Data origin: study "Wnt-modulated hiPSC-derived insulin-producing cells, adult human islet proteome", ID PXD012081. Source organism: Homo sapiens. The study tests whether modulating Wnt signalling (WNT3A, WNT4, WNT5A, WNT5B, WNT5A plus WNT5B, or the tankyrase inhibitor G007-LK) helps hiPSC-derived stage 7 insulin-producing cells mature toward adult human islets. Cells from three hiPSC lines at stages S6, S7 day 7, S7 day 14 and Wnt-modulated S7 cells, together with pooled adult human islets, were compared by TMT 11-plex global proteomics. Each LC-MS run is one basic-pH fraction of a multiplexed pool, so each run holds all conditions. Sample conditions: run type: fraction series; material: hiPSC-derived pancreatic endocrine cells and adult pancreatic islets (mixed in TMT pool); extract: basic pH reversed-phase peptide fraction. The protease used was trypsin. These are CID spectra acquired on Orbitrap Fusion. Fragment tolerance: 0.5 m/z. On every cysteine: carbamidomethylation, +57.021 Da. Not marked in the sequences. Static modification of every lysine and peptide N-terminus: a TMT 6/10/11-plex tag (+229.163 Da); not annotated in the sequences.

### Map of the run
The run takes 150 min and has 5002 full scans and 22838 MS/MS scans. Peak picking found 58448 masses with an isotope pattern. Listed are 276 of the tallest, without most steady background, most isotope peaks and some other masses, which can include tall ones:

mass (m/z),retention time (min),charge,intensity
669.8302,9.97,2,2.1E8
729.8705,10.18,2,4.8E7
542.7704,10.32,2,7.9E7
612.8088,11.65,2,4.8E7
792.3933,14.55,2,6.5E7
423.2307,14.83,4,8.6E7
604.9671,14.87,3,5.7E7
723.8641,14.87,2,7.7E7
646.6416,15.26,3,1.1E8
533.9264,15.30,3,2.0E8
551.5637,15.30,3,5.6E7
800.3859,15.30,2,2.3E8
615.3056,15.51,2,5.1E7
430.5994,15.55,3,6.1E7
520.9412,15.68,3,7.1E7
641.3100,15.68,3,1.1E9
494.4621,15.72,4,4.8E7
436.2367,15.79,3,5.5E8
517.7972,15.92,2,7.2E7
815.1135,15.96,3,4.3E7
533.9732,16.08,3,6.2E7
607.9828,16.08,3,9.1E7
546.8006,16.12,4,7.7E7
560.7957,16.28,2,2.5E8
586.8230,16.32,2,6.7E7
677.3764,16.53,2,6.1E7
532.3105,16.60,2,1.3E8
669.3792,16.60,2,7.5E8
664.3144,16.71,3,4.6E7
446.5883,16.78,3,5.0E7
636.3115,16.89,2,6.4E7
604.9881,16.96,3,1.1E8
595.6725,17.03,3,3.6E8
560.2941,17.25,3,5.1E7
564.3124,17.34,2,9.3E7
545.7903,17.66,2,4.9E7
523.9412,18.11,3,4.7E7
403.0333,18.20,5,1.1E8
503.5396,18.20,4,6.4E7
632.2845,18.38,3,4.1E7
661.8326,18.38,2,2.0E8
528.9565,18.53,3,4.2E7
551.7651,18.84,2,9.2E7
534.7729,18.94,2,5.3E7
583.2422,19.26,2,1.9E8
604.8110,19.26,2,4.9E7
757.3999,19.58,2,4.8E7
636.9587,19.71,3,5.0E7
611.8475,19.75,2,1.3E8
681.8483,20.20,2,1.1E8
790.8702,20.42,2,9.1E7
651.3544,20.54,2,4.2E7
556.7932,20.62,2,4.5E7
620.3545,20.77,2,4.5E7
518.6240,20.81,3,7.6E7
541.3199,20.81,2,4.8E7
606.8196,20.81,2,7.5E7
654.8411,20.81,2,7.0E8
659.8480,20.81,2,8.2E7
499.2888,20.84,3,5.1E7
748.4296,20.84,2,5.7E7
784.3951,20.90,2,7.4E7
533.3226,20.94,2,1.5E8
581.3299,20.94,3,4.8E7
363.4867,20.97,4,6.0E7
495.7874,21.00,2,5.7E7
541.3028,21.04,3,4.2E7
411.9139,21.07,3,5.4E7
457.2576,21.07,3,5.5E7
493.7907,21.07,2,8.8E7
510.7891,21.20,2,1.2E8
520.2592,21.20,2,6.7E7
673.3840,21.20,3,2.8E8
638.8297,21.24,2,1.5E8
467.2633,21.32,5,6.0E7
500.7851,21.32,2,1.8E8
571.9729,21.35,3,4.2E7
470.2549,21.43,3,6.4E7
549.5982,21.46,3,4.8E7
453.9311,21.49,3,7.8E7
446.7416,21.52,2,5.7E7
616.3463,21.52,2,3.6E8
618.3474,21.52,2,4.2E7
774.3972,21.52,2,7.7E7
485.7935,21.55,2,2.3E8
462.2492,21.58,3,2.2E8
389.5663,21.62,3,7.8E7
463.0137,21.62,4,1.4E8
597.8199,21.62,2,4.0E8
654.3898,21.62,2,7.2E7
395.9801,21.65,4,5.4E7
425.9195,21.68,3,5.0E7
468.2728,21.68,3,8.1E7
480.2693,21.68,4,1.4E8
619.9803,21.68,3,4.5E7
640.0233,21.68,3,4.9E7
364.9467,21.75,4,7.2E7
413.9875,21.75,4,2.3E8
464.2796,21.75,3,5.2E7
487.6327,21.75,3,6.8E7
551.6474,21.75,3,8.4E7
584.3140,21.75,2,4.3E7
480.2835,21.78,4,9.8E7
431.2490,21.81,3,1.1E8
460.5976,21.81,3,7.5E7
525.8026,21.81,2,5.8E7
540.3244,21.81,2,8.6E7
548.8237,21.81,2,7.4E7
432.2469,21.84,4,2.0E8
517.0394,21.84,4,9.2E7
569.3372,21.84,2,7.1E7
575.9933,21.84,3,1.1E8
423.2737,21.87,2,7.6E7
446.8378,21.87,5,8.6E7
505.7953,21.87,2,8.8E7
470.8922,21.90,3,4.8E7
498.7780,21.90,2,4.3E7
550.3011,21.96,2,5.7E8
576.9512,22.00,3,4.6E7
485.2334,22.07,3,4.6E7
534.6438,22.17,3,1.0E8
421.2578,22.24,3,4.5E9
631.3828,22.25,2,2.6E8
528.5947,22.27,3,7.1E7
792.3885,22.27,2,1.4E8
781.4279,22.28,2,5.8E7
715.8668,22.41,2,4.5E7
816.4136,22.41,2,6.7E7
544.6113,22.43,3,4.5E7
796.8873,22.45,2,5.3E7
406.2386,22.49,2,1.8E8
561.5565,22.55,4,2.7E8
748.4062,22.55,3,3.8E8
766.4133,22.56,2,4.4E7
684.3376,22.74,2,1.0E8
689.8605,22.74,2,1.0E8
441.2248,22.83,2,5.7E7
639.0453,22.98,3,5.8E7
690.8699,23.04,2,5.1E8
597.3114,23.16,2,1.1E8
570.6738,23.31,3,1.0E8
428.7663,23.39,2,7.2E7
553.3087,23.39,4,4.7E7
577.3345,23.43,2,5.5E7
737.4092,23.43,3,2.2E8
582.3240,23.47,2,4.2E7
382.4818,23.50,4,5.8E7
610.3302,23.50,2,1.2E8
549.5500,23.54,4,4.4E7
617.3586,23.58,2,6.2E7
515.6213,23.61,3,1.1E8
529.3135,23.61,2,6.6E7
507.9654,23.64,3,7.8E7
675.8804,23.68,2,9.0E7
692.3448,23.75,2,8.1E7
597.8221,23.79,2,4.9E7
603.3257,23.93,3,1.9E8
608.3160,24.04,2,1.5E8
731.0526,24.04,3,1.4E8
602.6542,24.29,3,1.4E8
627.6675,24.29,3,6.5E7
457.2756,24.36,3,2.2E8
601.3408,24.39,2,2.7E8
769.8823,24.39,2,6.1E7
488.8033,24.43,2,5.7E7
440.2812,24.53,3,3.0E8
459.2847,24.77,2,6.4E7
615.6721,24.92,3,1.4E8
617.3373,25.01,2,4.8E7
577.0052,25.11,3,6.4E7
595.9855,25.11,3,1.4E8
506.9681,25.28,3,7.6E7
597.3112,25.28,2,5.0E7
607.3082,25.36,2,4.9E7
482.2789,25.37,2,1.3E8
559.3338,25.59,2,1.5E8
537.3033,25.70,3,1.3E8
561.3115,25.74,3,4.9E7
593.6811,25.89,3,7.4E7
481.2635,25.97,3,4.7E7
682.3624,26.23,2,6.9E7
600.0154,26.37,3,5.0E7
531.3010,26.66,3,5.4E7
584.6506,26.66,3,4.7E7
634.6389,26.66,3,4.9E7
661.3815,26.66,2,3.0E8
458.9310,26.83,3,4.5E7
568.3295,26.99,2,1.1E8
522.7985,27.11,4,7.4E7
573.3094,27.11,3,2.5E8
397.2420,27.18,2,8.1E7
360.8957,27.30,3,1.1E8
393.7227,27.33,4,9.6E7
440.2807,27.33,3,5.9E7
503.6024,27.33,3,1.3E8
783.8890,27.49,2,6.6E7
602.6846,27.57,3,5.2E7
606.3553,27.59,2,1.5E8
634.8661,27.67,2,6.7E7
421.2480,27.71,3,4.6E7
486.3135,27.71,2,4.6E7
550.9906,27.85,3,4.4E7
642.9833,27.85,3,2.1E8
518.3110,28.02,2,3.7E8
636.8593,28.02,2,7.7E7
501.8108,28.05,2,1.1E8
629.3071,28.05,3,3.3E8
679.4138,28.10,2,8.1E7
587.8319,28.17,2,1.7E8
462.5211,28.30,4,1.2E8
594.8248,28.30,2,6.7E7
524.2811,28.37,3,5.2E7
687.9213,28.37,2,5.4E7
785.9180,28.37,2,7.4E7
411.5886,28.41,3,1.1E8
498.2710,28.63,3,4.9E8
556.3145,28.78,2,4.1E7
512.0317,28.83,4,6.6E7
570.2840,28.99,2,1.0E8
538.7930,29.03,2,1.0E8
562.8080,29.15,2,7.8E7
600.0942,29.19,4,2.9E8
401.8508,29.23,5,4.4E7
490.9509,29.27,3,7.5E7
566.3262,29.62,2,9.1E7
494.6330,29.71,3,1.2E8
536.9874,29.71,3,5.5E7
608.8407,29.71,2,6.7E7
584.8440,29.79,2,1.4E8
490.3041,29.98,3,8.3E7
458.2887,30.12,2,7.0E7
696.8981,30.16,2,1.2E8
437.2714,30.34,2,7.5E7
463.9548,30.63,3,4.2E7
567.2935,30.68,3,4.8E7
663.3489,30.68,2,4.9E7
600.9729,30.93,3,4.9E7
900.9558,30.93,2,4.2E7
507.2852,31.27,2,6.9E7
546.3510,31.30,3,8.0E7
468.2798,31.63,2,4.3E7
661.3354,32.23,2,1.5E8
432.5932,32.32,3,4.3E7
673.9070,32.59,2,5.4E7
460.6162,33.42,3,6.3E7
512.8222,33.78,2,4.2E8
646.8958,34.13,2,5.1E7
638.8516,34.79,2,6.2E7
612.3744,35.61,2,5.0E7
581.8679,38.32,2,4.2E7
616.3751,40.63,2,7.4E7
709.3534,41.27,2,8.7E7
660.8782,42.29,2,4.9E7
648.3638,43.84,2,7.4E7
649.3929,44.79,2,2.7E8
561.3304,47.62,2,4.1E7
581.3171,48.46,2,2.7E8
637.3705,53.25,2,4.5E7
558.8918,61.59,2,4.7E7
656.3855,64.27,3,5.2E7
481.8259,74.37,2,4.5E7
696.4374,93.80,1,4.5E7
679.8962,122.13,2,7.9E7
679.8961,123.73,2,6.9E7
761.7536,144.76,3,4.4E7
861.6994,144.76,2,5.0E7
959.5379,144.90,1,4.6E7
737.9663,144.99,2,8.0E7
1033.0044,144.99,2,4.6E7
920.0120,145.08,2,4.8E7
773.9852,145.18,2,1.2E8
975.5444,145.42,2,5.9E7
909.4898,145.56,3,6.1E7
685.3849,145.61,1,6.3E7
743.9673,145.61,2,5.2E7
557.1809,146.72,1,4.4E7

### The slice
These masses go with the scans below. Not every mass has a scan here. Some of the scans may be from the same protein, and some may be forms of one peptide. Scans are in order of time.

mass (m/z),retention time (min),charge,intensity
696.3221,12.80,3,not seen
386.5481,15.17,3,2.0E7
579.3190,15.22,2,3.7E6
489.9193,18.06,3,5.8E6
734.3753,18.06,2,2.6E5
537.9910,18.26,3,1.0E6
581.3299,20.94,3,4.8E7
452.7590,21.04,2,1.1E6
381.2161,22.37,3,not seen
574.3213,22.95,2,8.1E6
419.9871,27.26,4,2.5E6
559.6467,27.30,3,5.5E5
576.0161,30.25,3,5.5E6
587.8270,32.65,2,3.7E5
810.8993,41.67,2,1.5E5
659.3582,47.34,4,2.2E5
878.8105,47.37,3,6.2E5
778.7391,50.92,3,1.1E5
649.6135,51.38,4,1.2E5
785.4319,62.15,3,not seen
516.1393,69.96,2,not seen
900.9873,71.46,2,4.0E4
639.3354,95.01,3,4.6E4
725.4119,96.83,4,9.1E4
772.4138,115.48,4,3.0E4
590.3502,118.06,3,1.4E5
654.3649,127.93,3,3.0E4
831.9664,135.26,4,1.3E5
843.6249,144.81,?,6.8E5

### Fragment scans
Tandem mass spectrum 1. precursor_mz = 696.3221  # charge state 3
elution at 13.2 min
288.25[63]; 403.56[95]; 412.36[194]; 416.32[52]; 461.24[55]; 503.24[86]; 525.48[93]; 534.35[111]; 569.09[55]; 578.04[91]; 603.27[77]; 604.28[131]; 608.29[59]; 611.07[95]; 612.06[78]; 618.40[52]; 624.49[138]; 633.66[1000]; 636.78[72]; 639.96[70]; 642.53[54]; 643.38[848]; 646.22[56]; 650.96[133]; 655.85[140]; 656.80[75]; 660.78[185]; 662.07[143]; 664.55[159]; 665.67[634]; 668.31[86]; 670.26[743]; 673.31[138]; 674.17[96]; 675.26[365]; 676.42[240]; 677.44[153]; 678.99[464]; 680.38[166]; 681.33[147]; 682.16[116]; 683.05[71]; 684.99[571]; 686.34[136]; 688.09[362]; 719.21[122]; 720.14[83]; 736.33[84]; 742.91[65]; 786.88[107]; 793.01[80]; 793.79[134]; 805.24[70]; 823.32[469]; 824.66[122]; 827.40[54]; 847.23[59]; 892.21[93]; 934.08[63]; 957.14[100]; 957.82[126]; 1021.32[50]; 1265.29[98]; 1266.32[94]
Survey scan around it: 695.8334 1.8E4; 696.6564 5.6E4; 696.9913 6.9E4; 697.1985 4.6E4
Fragment assignments: nothing assigned
Top hit: unknown

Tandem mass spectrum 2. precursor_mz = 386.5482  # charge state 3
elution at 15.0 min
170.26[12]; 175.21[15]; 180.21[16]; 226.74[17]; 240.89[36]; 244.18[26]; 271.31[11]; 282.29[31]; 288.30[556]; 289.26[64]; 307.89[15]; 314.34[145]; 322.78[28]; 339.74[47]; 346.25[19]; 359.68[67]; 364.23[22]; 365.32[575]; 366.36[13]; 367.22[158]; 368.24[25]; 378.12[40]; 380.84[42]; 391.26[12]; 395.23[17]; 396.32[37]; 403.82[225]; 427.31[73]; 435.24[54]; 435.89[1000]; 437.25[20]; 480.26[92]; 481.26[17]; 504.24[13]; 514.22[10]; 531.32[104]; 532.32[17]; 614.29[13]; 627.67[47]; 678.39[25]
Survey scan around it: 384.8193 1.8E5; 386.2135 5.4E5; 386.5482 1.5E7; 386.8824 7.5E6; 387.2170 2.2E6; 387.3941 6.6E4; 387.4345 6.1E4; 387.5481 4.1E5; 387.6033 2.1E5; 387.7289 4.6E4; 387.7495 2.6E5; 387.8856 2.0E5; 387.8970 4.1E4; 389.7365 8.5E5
Fragment assignments:
- 288.30: y(2) +LR
- 531.32: y(4) +QD
- 678.39: y(5) +M[+15.9949]
- 339.74: y(5)++
- 396.32: y(6)++ +L
- 367.22: b(1) +H
- 480.26: b(2) +L
- 240.89: b(2)++
- 314.34: b(3)++ +M[+15.9949]
- 435.89: b(5)++ +QD
- 368.24: b(1) 13C
- 481.26: b(2) 13C
- 532.32: y(4) 13C
Top hit: HLM[+15.9949]QDLR (confident, 99%)
Source protein: Ribosome biogenesis protein BRX1 homolog (BRIX1, Q8TDN6)

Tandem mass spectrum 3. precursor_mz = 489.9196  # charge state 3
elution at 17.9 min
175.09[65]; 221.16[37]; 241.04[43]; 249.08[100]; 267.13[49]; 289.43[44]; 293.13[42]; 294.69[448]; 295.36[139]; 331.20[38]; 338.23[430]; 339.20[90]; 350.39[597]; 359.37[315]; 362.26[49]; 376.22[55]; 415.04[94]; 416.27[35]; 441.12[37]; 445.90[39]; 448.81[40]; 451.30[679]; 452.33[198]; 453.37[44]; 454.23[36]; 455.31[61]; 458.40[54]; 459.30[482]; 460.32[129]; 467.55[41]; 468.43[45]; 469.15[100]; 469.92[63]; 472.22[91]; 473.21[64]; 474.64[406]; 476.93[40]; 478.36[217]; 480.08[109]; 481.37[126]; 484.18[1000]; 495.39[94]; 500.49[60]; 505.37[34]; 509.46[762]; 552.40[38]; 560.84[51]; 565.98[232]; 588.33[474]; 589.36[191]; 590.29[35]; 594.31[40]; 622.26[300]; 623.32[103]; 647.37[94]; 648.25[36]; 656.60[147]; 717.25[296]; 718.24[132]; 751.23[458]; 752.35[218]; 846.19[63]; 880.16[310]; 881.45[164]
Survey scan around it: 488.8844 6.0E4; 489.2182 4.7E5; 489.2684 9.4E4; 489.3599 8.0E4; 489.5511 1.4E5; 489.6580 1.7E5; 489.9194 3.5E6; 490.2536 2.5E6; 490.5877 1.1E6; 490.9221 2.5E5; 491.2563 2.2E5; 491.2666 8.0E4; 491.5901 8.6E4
Fragment assignments:
- 175.09: y(1) +R
- 338.23: y(2) +Y
- 451.30: y(3) +I
- 588.33: y(4) +H
- 294.69: y(4)++
- 717.25: y(5) +E
- 359.37: y(5)++
- 505.37: y(7)++ +YE
- 331.20: b(1) +T
- 459.30: b(2) +Q
- 622.26: b(3) +Y
- 751.23: b(4) +E
- 376.22: b(4)++
- 509.46: b(6)++ +EH
- 565.98: b(7)++ +I
- 647.37: b(8)++ +Y
- 594.31: a(3)
- 484.18: p-H2O+++
- 452.33: y(3) 13C
- 460.32: b(2) 13C
- 589.36: y(4) 13C
- 623.32: b(3) 13C
- 718.24: y(5) 13C
- 752.35: b(4) 13C
Top hit: TQYEEHIYR (confident, 99%)
Source protein: Paired amphipathic helix protein Sin3a (SIN3A, Q96ST3)

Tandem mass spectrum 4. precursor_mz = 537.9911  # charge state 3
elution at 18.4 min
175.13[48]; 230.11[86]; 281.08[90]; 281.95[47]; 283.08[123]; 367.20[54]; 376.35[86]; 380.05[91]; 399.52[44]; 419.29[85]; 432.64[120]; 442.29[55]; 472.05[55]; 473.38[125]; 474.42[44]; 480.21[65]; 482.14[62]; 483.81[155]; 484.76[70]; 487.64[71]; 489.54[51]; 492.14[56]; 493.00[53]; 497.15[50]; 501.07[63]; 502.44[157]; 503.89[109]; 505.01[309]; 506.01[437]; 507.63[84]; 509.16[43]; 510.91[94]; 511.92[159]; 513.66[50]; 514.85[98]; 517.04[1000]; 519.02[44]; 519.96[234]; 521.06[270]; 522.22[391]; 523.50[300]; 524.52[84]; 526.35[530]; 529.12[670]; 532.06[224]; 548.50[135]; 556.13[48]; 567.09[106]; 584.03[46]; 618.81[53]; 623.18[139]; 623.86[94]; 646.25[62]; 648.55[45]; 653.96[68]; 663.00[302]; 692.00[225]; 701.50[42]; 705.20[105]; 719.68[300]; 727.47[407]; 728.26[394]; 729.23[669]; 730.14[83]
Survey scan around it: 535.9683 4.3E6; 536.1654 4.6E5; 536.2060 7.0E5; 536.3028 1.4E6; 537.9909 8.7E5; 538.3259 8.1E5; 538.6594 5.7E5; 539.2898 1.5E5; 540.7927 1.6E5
Fragment assignments:
- 175.13: y(1) +R
- 646.25: y(5)
- 567.09: y(7)++ +KE
- 623.86: y(8)++ +L
- 367.20: b(1) +H
- 419.29: b(3)++ +LK
- 483.81: b(4)++ +E
- 548.50: b(5)++ +E
- 663.00: b(7)++ +TQ
- 719.68: b(8)++ +L
- 532.06: p-H2O+++
Top hit: HLKEETQLR (confident, 98%)
Source protein: Protein RUFY3 (RUFY3, Q7L099)

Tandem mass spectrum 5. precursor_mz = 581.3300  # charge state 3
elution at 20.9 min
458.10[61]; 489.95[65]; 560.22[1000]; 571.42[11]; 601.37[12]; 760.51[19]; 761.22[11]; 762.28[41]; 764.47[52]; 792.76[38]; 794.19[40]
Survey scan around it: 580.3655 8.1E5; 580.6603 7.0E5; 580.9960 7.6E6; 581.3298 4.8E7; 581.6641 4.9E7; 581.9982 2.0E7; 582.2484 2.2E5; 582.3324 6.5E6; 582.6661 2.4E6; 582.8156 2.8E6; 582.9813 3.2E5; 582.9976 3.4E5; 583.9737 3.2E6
Fragment assignments:
- 601.37: y(4)
- 764.47: y(5) +Y
- 489.95: b(4)++
Top hit: EM[+15.9949]KDYGPAK (probable, 90%)
Source protein: High mobility group protein B3 (HMGB3, O15347)

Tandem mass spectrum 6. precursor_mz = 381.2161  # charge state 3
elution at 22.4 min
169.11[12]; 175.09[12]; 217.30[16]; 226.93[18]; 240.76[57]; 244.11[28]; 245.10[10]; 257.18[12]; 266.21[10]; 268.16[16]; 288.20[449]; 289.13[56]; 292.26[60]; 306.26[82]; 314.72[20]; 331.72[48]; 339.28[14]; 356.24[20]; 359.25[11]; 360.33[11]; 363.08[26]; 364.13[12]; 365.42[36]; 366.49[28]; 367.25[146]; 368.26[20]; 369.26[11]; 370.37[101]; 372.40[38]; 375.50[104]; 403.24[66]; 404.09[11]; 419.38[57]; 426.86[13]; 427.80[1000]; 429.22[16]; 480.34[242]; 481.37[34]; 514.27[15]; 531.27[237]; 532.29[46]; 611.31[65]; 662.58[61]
Against scan 2, this peptide measures about 16.00 Da lighter. Recurring here: that scan's b(1), b(2), b(2)++, y(2) and y(4). Shifted by that mass, divided by the ion's charge: that scan's b(3)++ to 306.26, b(5)++ to 427.80, y(5)++ to 331.72.
Fragment assignments:
- 288.20: y(2) +LR
- 403.24: y(3) +D
- 531.27: y(4) +Q
- 331.72: y(5)++ +M
- 367.25: b(1) +H
- 480.34: b(2) +L
- 240.76: b(2)++
- 611.31: b(3) +M
- 306.26: b(3)++
- 370.37: b(4)++ +Q
- 427.80: b(5)++ +D
- 375.50: p-H2O+++
- 368.26: b(1) 13C
- 404.09: y(3) 13C
- 481.37: b(2) 13C
- 532.29: y(4) 13C
Top hit: HLMQDLR (confident, 99%)
Source protein: Ribosome biogenesis protein BRX1 homolog (BRIX1, Q8TDN6)

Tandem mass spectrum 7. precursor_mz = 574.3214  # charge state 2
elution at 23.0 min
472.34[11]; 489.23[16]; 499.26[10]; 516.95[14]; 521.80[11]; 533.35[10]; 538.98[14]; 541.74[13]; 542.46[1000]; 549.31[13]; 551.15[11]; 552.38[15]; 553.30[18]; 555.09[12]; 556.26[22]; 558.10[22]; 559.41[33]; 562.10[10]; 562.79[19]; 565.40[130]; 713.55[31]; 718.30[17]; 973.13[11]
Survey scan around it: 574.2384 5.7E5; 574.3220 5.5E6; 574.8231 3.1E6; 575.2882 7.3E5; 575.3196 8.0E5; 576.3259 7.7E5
Fragment assignments:
- 565.40: p-H2O++
Top hit: LEM[+15.9949]VPASR (probable, 90%)
Source protein: Tether containing UBX domain for GLUT4 (ASPSCR1, Q9BZE9)

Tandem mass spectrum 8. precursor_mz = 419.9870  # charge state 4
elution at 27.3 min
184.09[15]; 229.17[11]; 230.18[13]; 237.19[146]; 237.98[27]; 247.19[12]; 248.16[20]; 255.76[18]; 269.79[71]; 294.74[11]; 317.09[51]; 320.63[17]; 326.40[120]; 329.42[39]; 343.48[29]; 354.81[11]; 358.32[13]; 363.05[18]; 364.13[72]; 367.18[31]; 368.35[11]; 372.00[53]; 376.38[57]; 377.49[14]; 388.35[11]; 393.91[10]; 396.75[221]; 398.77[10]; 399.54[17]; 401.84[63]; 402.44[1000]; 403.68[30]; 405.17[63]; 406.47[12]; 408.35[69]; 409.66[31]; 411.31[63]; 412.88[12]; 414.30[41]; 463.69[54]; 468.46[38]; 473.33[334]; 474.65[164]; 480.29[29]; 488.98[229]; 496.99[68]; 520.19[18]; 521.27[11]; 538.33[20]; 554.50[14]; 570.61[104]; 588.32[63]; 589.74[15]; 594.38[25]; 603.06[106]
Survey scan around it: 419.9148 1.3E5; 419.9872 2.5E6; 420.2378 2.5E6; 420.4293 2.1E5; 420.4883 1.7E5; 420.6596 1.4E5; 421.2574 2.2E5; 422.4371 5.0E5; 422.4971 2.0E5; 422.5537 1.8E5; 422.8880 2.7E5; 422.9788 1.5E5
Fragment assignments:
- 376.38: y(1) +K
- 473.33: y(2) +P
- 237.19: y(2)++
- 588.32: y(3) +D
- 468.46: y(6)++ +PHL
- 496.99: y(7)++ +G
- 570.61: y(8)++ +F
- 367.18: b(1) +H
- 488.98: b(7)++
- 326.40: b(7)+++
- 603.06: b(9)++ +LD
- 402.44: b(9)+++
- 368.35: b(1) 13C
- 377.49: y(1) 13C
Top hit: HGNFGPHLDPK (confident, 99%)
Source protein: Sex comb on midleg-like protein 2 (SCML2, Q9UQR0)

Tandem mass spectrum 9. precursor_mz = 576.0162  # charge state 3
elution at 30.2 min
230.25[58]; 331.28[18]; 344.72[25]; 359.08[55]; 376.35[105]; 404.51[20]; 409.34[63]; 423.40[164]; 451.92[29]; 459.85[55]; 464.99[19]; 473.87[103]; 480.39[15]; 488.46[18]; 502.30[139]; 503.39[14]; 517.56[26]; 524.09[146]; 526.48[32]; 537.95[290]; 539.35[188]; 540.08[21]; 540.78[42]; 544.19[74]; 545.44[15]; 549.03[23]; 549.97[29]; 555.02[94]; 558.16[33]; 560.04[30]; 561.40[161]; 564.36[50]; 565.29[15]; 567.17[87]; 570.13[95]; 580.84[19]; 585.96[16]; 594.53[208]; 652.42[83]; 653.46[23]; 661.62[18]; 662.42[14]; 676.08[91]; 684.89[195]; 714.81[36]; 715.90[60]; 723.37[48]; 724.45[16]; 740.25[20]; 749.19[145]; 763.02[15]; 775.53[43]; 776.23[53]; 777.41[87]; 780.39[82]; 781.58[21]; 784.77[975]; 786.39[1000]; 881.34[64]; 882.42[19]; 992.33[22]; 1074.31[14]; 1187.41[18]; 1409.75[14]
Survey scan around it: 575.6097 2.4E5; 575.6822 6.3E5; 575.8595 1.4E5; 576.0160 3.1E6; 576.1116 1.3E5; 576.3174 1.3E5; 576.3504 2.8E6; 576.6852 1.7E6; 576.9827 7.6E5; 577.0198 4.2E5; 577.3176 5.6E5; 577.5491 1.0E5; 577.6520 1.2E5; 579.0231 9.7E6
Fragment assignments:
- 376.35: y(1) +K
- 539.35: y(2) +Y
- 652.42: y(3) +L
- 723.37: y(4) +A
- 780.39: y(5) +G
- 881.34: y(6) +T
- 684.89: y(8)++ +KE
- 423.40: b(3)++ +EKE
- 473.87: b(4)++ +T
- 502.30: b(5)++ +G
- 537.95: b(6)++ +A
- 594.53: b(7)++ +L
- 676.08: b(8)++ +Y
- 570.13: p-H2O+++
- 653.46: y(3) 13C
- 724.45: y(4) 13C
- 781.58: y(5) 13C
- 882.42: y(6) 13C
Top hit: EKETGALYK (confident, 99%)
Source protein: UDP-glucose:glycoprotein glucosyltransferase 1 (UGGT1, Q9NYU2)

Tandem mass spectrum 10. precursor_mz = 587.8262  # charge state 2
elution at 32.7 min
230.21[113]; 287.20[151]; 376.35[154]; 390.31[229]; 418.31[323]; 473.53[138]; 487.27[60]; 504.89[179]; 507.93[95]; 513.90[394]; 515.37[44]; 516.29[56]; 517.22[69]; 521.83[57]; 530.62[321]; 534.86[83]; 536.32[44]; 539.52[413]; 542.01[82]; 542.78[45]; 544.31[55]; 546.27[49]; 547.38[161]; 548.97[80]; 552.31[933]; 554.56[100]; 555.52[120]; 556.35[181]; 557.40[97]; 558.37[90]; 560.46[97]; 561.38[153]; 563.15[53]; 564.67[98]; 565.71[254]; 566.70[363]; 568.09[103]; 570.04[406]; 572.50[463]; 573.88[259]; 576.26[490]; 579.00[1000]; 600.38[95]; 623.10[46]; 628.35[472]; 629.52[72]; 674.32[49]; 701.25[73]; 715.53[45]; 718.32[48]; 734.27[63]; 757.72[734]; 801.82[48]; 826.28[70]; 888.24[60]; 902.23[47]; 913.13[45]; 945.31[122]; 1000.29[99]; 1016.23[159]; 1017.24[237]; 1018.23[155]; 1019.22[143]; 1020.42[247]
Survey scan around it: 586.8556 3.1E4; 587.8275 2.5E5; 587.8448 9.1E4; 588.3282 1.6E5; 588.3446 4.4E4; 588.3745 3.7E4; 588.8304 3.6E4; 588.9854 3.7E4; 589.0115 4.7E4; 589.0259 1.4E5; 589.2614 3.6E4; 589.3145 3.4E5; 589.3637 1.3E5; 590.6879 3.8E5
Fragment assignments:
- 547.38: y(5)
- 757.72: y(7) +PL
- 287.20: b(1) +G
- 418.31: b(2) +M
- 515.37: b(3) +P
- 628.35: b(4) +L
- 390.31: a(2)
- 487.27: a(3)
- 579.00: p-H2O++
- 629.52: b(4) 13C
Top hit: GMPLPTSSR (confident, 99%)
Source protein: Transcription elongation factor A protein 2 (TCEA2, Q15560)

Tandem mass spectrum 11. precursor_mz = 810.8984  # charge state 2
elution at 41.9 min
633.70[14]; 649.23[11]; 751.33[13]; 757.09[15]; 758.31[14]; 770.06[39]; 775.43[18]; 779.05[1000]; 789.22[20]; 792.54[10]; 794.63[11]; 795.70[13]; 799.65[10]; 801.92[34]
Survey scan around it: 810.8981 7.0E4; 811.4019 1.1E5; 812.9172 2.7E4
Fragment assignments:
- 801.92: p-H2O++
Top hit: YSNM[+15.9949]EQSLFTR (possible, 60%)
Source protein: RNA helicase aquarius (AQR, O60306), if the peptide is right

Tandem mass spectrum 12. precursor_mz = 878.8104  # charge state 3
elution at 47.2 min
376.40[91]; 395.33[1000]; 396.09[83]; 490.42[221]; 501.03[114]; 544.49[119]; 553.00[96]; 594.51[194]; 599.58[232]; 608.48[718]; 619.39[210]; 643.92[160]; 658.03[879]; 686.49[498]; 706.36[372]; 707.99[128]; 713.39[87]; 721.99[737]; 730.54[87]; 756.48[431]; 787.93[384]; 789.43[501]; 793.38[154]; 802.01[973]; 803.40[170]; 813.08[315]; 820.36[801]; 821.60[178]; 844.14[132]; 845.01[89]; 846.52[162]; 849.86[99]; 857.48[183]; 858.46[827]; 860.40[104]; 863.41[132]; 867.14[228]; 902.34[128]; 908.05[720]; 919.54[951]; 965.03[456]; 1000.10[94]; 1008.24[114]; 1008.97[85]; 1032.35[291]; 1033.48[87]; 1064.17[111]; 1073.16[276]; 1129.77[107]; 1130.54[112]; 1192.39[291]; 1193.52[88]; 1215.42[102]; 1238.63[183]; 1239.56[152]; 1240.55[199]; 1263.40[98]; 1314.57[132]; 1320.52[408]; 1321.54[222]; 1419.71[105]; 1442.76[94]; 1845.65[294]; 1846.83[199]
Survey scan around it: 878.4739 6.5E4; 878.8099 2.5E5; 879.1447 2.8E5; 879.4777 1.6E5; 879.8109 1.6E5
Fragment assignments:
- 376.40: y(1) +K
- 490.42: y(2) +N
- 619.39: y(3) +E
- 706.36: y(4) +S
- 820.36: y(5) +N
- 919.54: y(6) +V
- 1032.35: y(7) +I
- 1192.39: y(8) +C
- 1263.40: y(9) +A
- 1320.52: y(10) +G
- 1419.71: y(11) +V
- 789.43: b(3) +SKD
- 395.33: b(3)++
- 501.03: b(5)++ +PN
- 544.49: b(6)++ +S
- 1215.42: b(7) +Q
- 608.48: b(7)++
- 1314.57: b(8) +V
- 658.03: b(8)++
- 686.49: b(9)++ +G
- 1442.76: b(10) +A
- 721.99: b(10)++
- 802.01: b(11)++ +C
- 858.46: b(12)++ +I
- 908.05: b(13)++ +V
- 965.03: b(14)++ +N
- 1008.97: b(15)++ +S
- 1073.16: b(16)++ +E
- 1130.54: b(17)++ +N
- 803.40: y(5)-NH3
- 902.34: y(6)-NH3
- 1064.17: b(16)-H2O++
- 793.38: b(11)-NH3++ or b(11)-H2O++
- 1033.48: y(7) 13C
- 1193.52: y(8) 13C
- 1321.54: y(10) 13C
Top hit: SKDPNSQVGACIVNSENK (confident, 99%)
Source protein: Deoxycytidylate deaminase (DCTD, P32321)

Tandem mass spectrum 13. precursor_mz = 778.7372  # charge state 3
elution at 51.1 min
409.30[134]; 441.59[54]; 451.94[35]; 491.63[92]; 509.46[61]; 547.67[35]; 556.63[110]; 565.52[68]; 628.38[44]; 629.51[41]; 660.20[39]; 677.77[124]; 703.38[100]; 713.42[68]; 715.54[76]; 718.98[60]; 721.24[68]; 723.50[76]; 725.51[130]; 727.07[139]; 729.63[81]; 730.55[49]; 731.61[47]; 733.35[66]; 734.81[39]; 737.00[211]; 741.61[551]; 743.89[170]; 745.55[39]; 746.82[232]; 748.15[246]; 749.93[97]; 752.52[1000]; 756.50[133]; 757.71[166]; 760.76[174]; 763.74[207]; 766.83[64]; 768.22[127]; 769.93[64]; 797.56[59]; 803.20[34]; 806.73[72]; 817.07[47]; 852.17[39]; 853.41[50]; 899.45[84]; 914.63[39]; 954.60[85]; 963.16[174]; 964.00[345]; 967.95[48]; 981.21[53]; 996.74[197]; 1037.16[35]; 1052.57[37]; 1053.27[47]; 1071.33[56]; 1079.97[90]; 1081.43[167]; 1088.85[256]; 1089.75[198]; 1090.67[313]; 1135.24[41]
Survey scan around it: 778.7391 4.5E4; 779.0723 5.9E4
Fragment assignments:
- 409.30: y(3) +FSR
- 556.63: y(7)++
- 677.77: y(9)++ +LE
- 741.61: y(10)++ +E
- 899.45: y(13)++ +GEE
- 967.95: y(14)++ +H
- 996.74: y(15)++ +G
- 723.50: b(5)
- 491.63: b(7)++ +EE
- 964.00: b(13)++
- 1037.16: b(14)++ +F
- 954.60: b(13)-H2O++
Top hit: LGHGEEELETEKDFSR (confident, 99%)
Source protein: RNA helicase aquarius (AQR, O60306)

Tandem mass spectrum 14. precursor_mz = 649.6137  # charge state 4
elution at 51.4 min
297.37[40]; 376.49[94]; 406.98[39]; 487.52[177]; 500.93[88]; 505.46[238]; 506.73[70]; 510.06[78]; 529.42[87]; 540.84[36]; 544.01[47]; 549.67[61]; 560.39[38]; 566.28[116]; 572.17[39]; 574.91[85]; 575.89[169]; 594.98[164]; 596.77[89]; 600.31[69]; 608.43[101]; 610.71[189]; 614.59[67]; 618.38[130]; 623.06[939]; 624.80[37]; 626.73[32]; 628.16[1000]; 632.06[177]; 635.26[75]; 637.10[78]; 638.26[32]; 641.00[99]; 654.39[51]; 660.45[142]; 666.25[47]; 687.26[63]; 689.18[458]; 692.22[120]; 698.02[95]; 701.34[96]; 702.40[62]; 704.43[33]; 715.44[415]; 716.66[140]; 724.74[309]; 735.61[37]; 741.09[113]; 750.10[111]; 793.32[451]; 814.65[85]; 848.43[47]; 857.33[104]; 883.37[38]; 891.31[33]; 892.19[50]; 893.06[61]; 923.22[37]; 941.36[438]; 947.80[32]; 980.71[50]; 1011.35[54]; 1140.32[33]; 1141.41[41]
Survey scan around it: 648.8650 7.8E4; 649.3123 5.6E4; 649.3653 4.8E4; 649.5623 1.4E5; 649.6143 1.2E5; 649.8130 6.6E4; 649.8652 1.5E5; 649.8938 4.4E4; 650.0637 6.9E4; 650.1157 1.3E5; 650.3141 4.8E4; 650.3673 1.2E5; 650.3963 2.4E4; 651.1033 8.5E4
Fragment assignments:
- 376.49: y(1) +K
- 618.38: y(3) +LE
- 689.18: y(10)++
- 724.74: y(11)++ +A
- 793.32: y(12)++ +H
- 529.42: y(12)+++
- 857.33: y(13)++ +Q
- 941.36: y(15)++ +PA
- 628.16: y(15)+++
- 715.44: b(5)
- 574.91: b(9)++
- 610.71: b(10)++ +A
- 660.45: b(17)+++
- 741.09: b(19)+++ +LE
- 487.52: y(2)-H2O or b(3)-H2O
- 505.46: y(2) or b(3)
- 698.02: y(17)+++ or b(18)+++
Top hit: TSSPIPAQHAPRPYASSLEK (confident, 99%)
Source protein: E3 ubiquitin-protein ligase RNF31 (RNF31, Q96EP0)

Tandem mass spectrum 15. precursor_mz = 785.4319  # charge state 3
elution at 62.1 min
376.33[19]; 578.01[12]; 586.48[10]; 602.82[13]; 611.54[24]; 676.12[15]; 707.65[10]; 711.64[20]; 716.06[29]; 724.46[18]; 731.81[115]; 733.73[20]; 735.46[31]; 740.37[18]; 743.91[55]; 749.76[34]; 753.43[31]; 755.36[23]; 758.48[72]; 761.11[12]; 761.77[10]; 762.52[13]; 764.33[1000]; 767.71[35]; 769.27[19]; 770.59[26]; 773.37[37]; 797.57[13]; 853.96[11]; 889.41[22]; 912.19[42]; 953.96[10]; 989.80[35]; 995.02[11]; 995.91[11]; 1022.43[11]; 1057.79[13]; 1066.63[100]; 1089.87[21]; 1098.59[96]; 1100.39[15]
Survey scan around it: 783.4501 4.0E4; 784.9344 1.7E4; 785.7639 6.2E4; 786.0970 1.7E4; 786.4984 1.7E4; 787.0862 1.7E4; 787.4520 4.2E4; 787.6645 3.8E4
Fragment assignments:
- 611.54: y(6)++
- 889.41: y(12)++
Top hit: AM[+15.9949]EALATAEQACKEK (probable, 90%)
Source protein: Ribosome-binding protein 1 (RRBP1, Q9P2E9)

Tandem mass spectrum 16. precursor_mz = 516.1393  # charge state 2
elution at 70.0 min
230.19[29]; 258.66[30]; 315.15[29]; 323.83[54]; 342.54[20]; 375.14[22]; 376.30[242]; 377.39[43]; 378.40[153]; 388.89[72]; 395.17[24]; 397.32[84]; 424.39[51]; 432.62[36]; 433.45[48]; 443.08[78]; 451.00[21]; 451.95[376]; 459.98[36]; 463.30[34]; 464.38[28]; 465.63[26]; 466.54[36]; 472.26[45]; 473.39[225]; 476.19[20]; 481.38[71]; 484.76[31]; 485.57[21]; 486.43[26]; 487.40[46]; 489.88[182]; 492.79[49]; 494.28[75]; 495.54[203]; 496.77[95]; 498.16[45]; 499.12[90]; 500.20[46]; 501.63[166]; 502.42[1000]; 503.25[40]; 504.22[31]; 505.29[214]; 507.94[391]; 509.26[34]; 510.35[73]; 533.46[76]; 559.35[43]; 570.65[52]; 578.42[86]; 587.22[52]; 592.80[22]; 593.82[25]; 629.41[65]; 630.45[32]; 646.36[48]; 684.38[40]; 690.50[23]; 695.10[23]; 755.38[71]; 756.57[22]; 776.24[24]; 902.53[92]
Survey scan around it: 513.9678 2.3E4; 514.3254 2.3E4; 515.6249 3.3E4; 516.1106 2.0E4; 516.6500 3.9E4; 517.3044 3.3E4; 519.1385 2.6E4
Fragment assignments: nothing assigned
Top hit: no reliable match

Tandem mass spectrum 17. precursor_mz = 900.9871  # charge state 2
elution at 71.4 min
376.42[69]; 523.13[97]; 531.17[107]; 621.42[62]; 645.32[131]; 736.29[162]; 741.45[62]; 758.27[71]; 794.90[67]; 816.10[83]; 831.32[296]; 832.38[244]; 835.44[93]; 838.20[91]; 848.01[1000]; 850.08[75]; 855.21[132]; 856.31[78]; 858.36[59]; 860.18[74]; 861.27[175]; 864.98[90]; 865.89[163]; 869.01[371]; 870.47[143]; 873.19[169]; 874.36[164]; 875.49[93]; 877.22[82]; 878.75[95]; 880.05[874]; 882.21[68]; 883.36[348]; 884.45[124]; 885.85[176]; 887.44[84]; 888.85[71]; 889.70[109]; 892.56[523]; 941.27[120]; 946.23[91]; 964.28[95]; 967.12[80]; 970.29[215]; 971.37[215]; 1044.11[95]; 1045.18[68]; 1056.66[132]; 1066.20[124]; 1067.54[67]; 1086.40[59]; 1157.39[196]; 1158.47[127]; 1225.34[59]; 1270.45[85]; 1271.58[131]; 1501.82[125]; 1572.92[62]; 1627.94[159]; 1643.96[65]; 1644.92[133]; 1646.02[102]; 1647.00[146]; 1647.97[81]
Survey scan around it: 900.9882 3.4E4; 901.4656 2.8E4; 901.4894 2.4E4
Fragment assignments:
- 531.17: y(4)
- 970.29: y(8)
- 645.32: b(4)
- 831.32: b(6) +AD
- 1157.39: b(9) +NVL
- 1270.45: b(10) +I
- 1067.54: y(9)-H2O
- 1158.47: b(9) 13C
Top hit: ASQEADNVLILQDR (probable, 90%)
Source protein: Twinkle mtDNA helicase (TWNK, Q96RR1)

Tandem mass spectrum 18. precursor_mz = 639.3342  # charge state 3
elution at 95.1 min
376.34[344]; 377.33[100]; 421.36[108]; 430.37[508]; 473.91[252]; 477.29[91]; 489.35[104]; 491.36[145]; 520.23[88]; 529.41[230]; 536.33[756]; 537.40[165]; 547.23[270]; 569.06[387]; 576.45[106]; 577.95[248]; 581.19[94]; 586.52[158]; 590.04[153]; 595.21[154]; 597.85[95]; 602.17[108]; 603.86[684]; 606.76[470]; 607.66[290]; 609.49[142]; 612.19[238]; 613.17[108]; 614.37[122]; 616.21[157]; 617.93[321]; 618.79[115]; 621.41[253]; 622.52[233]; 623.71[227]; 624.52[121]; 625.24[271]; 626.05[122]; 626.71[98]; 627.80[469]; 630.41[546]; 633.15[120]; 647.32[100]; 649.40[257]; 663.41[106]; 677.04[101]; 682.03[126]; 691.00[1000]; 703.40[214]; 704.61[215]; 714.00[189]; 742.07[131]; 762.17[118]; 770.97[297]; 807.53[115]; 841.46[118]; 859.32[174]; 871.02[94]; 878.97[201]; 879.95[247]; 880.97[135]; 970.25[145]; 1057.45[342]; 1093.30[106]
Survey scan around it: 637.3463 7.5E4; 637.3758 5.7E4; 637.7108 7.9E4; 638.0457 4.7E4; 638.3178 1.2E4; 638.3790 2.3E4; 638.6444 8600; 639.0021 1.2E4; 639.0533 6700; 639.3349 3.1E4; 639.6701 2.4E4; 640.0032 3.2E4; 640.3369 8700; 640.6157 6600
Fragment assignments:
- 376.34: y(1) +K
- 536.33: y(2) +C
- 649.40: y(3) +I
- 430.37: y(5)++ +PL
- 473.91: y(6)++ +S
- 595.21: b(3) +DYS
- 1057.45: b(7)
- 577.95: b(8)++ +P
- 691.00: b(10)++ +LI
- 770.97: b(11)++ +C
- 569.06: b(8)-H2O++
- 529.41: b(7)++ or y(7)-H2O++
- 841.46: b(5) or y(5)-H2O
- 377.33: y(1) 13C
- 537.40: y(2) 13C
Top hit: DYSM[+15.9949]VESPLICK (confident, 99%)
Source protein: SEC14-like protein 1 (SEC14L1, Q92503)

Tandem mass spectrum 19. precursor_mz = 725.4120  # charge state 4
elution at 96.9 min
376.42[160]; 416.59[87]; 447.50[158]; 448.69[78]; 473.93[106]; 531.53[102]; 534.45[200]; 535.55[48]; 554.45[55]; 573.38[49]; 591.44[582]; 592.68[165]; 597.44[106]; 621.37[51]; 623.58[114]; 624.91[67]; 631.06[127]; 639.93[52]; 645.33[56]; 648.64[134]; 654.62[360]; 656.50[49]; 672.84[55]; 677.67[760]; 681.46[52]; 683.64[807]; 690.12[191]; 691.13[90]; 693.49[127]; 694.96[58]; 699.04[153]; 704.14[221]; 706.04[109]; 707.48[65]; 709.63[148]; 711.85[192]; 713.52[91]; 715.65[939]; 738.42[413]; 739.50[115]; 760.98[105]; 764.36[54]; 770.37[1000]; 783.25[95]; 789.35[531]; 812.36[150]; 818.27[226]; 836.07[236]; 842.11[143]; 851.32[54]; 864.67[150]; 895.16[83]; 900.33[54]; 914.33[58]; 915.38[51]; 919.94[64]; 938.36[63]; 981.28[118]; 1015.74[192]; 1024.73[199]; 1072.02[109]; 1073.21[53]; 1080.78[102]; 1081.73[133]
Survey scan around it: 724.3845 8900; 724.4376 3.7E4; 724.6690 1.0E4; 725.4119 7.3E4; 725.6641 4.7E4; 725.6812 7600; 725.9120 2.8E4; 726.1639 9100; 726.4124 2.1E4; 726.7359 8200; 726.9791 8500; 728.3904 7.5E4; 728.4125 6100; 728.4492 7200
Fragment assignments:
- 376.42: y(1) +K
- 447.50: y(2) +A
- 534.45: y(3) +S
- 591.44: y(4) +G
- 738.42: y(5) +F
- 919.94: y(13)++
- 416.59: b(3)++ +KED
- 473.93: b(4)++ +D
- 531.53: b(5)++ +D
- 895.16: b(9)++
- 631.06: b(10)+++ +T
- 981.28: b(11)++ +A
- 654.62: b(11)+++
- 1024.73: b(12)++ +S
- 683.64: b(12)+++
- 770.37: b(14)+++ +IF
- 789.35: b(15)+++ +G
- 842.11: b(17)+++ +SA
- 573.38: y(4)-H2O
- 1015.74: b(12)-H2O++
- 535.55: y(3) 13C
- 739.50: y(5) 13C
Top hit: KEDDDKELQTASIFGSAK (confident, 99%)
Source protein: Twinkle mtDNA helicase (TWNK, Q96RR1)

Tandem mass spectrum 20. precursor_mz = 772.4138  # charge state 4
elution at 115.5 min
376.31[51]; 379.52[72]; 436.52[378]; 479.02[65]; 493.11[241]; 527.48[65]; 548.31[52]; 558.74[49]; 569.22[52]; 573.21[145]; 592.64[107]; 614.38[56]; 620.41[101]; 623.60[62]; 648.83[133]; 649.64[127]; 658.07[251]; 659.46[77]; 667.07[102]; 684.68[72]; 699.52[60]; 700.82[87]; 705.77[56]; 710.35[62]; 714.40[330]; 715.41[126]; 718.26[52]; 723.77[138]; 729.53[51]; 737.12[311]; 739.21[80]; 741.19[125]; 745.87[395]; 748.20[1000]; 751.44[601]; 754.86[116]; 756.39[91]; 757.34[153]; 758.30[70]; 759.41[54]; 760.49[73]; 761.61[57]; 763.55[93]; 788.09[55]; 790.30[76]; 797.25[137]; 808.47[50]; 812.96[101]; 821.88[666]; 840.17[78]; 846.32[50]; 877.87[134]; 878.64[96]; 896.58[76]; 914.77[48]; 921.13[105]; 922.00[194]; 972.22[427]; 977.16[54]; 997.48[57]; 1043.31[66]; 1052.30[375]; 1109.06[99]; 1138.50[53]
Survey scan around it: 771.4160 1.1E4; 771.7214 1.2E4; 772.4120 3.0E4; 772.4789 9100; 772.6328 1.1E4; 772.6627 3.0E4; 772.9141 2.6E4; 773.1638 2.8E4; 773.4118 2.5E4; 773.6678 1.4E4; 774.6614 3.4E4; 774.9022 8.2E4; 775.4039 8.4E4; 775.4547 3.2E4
Fragment assignments:
- 760.49: y(4)
- 699.52: y(10)++
- 748.20: y(11)++ +P
- 821.88: y(12)++ +F
- 922.00: y(14)++ +SL
- 972.22: y(15)++ +T
- 1052.30: y(16)++ +C
- 1109.06: y(17)++ +L
- 620.41: b(3) +NLY
- 757.34: b(4) +H
- 436.52: b(5)++ +N
- 573.21: b(7)++ +LC
- 667.07: b(9)++ +TS
- 723.77: b(10)++ +L
- 797.25: b(11)++ +F
- 493.11: b(6)++ or y(11)-H2O+++
- 648.83: y(9)++ or y(15)+++
- 877.87: y(13)++ or y(20)+++
- 758.30: b(4) 13C
Top hit: NLYHNLCTSLFPTIHGNDEVKR (confident, 99%)
Source protein: DNA replication licensing factor MCM6 (MCM6, Q14566)

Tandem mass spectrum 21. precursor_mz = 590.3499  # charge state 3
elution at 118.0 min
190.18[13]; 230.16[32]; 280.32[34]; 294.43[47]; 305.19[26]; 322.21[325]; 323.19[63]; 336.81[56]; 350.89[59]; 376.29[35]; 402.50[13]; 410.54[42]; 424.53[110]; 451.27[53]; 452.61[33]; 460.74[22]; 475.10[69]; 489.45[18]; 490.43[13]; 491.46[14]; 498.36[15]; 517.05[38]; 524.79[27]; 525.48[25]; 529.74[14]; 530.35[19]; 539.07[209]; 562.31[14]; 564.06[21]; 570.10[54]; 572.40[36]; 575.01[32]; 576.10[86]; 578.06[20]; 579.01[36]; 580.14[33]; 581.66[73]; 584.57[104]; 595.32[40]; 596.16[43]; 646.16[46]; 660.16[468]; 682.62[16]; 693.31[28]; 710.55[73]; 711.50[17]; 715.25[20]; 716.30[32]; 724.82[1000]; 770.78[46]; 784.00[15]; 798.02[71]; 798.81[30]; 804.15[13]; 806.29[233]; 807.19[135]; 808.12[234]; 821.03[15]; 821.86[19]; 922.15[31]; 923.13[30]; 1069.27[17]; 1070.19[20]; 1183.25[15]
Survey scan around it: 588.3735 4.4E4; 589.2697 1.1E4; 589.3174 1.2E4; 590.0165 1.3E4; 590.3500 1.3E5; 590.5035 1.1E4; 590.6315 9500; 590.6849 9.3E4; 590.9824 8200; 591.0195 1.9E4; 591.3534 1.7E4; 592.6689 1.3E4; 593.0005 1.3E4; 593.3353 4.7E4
Fragment assignments:
- 322.21: y(2) +FR
- 451.27: y(3) +E
- 693.31: y(5) +LE
- 294.43: b(1)++ +K
- 350.89: b(2)++ +I
- 424.53: b(3)++ +F
- 539.07: b(5)++ +TQ
- 595.32: b(6)++ +L
- 660.16: b(7)++ +E
- 724.82: b(8)++ +E
- 798.02: b(9)++ +F
- 305.19: y(2)-NH3
- 584.57: p-H2O+++
Top hit: KIFTQLEEFR (confident, 99%)
Source protein: RNA helicase aquarius (AQR, O60306)

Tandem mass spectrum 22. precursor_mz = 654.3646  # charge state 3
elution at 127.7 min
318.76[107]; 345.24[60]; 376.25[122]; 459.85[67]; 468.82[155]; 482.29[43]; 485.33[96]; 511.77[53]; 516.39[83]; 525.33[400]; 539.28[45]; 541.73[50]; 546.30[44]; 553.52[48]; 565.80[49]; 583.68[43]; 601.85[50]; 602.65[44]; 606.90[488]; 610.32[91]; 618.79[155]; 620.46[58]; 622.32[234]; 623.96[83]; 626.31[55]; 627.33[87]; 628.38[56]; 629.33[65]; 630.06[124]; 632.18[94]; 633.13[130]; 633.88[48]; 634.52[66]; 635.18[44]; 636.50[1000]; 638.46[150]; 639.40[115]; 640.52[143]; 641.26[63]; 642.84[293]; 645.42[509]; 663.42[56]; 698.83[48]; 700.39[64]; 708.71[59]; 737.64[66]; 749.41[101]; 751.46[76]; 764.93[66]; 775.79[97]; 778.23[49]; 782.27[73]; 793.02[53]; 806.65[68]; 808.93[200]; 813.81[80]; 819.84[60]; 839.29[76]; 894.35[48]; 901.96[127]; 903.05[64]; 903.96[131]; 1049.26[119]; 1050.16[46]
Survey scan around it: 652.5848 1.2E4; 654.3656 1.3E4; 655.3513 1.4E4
Fragment assignments:
- 376.25: y(1) +K
- 539.28: y(2) +Y
- 636.50: y(3) +P
- 318.76: y(3)++
- 749.41: y(4) +L
- 782.27: b(6)
- 839.29: b(7) +G
- 468.82: b(8)++ +P
- 525.33: b(9)++ +L
- 606.90: b(10)++ +Y
- 663.42: b(11)++ +L
- 516.39: b(9)-H2O++
Top hit: GPPDADGPLYLPYK (confident, 99%)
Source protein: Ribosome-binding protein 1 (RRBP1, Q9P2E9)

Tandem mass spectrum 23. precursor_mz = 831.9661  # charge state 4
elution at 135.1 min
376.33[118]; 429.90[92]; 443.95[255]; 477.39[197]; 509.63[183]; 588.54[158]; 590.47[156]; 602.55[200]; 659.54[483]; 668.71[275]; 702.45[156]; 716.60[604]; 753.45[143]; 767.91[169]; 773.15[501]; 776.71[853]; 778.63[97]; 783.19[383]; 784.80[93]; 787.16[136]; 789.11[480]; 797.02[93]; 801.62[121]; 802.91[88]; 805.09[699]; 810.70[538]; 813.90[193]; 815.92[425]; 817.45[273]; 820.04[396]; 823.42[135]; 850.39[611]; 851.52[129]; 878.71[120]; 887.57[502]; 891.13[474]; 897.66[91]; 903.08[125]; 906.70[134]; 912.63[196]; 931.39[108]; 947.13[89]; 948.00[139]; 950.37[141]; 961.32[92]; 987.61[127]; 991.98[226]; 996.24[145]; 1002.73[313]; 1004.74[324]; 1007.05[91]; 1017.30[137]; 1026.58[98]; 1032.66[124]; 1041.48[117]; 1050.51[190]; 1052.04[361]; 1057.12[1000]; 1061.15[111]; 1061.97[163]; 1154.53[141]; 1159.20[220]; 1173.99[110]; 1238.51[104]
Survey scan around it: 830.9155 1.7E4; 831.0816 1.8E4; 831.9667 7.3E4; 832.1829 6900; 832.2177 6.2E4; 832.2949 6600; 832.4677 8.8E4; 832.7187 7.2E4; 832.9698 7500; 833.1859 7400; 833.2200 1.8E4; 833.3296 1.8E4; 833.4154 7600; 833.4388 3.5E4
Fragment assignments:
- 376.33: y(1) +K
- 477.39: y(2) +T
- 590.47: y(3) +I
- 753.45: y(4) +Y
- 850.39: y(5) +P
- 668.71: y(7)++ +KQ
- 776.71: y(9)++ +SE
- 891.13: y(11)++ +ND
- 948.00: y(12)++ +L
- 1004.74: y(13)++ +N
- 1061.97: y(14)++ +N
- 1154.53: y(15)++ +W
- 443.95: b(4)++
- 509.63: b(5)++ +M
- 602.55: b(6)++ +W
- 659.54: b(7)++ +N
- 716.60: b(8)++ +N
- 773.15: b(9)++ +L
- 887.57: b(11)++ +ND
- 931.39: b(12)++ +S
- 783.19: b(14)+++ +EK
- 1238.51: b(15)++ +Q
- 851.52: y(5) 13C
Top hit: KLGEMWNNLNDSEKQPYITK (confident, 99%)
Source protein: High mobility group protein B3 (HMGB3, O15347)

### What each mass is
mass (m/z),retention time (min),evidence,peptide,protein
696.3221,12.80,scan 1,not assigned,-
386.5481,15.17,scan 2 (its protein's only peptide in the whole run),HLM[+15.9949]QDLR,BRIX1 (rests on one peptide)
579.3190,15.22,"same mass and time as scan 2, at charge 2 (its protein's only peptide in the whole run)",HLM[+15.9949]QDLR,BRIX1 (rests on one peptide)
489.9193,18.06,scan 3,TQYEEHIYR,SIN3A
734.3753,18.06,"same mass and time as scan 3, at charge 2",TQYEEHIYR,SIN3A
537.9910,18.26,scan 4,HLKEETQLR,RUFY3
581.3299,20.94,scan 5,EM[+15.9949]KDYGPAK,HMGB3
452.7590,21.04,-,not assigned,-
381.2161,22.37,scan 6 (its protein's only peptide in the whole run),HLMQDLR,BRIX1 (rests on one peptide)
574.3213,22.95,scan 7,LEM[+15.9949]VPASR,ASPSCR1
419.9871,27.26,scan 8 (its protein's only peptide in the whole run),HGNFGPHLDPK,SCML2 (rests on one peptide)
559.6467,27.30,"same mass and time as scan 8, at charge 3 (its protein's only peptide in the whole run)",HGNFGPHLDPK,SCML2 (rests on one peptide)
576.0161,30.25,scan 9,EKETGALYK,UGGT1
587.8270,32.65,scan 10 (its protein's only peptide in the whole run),GMPLPTSSR,TCEA2 (rests on one peptide)
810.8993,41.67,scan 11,YSNM[+15.9949]EQSLFTR (uncertain),"AQR, if the peptide is right"
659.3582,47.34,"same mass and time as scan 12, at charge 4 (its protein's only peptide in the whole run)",SKDPNSQVGACIVNSENK,DCTD (rests on one peptide)
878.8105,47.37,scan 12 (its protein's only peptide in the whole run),SKDPNSQVGACIVNSENK,DCTD (rests on one peptide)
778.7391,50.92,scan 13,LGHGEEELETEKDFSR,AQR
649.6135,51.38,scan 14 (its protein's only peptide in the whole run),TSSPIPAQHAPRPYASSLEK,RNF31 (rests on one peptide)
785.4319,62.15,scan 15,AM[+15.9949]EALATAEQACKEK,RRBP1
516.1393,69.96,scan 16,not assigned,-
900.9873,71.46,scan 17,ASQEADNVLILQDR,TWNK
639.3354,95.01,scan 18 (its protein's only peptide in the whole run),DYSM[+15.9949]VESPLICK,SEC14L1 (rests on one peptide)
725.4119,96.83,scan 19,KEDDDKELQTASIFGSAK,TWNK
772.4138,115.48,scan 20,NLYHNLCTSLFPTIHGNDEVKR,MCM6
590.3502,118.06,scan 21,KIFTQLEEFR,AQR
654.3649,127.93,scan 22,GPPDADGPLYLPYK,RRBP1
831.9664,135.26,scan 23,KLGEMWNNLNDSEKQPYITK,HMGB3
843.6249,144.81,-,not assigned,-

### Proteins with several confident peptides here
- Scans 5 and 23: 2 peptides of High mobility group protein B3 (HMGB3, O15347). These scans cover residues 74-82 and 126-145 of its 200 residues.
- Scans 13 and 21: 2 peptides of RNA helicase aquarius (AQR, O60306). These scans cover residues 879-894 and 1003-1012 of its 1485 residues. Scan 11 may belong here too.
- Scans 15 and 22: 2 peptides of Ribosome-binding protein 1 (RRBP1, Q9P2E9). These scans cover residues 638-651 and 1027-1041 of its 1410 residues.
- Scans 17 and 19: 2 peptides of Twinkle mtDNA helicase (TWNK, Q96RR1). These scans cover residues 561-592 of its 684 residues.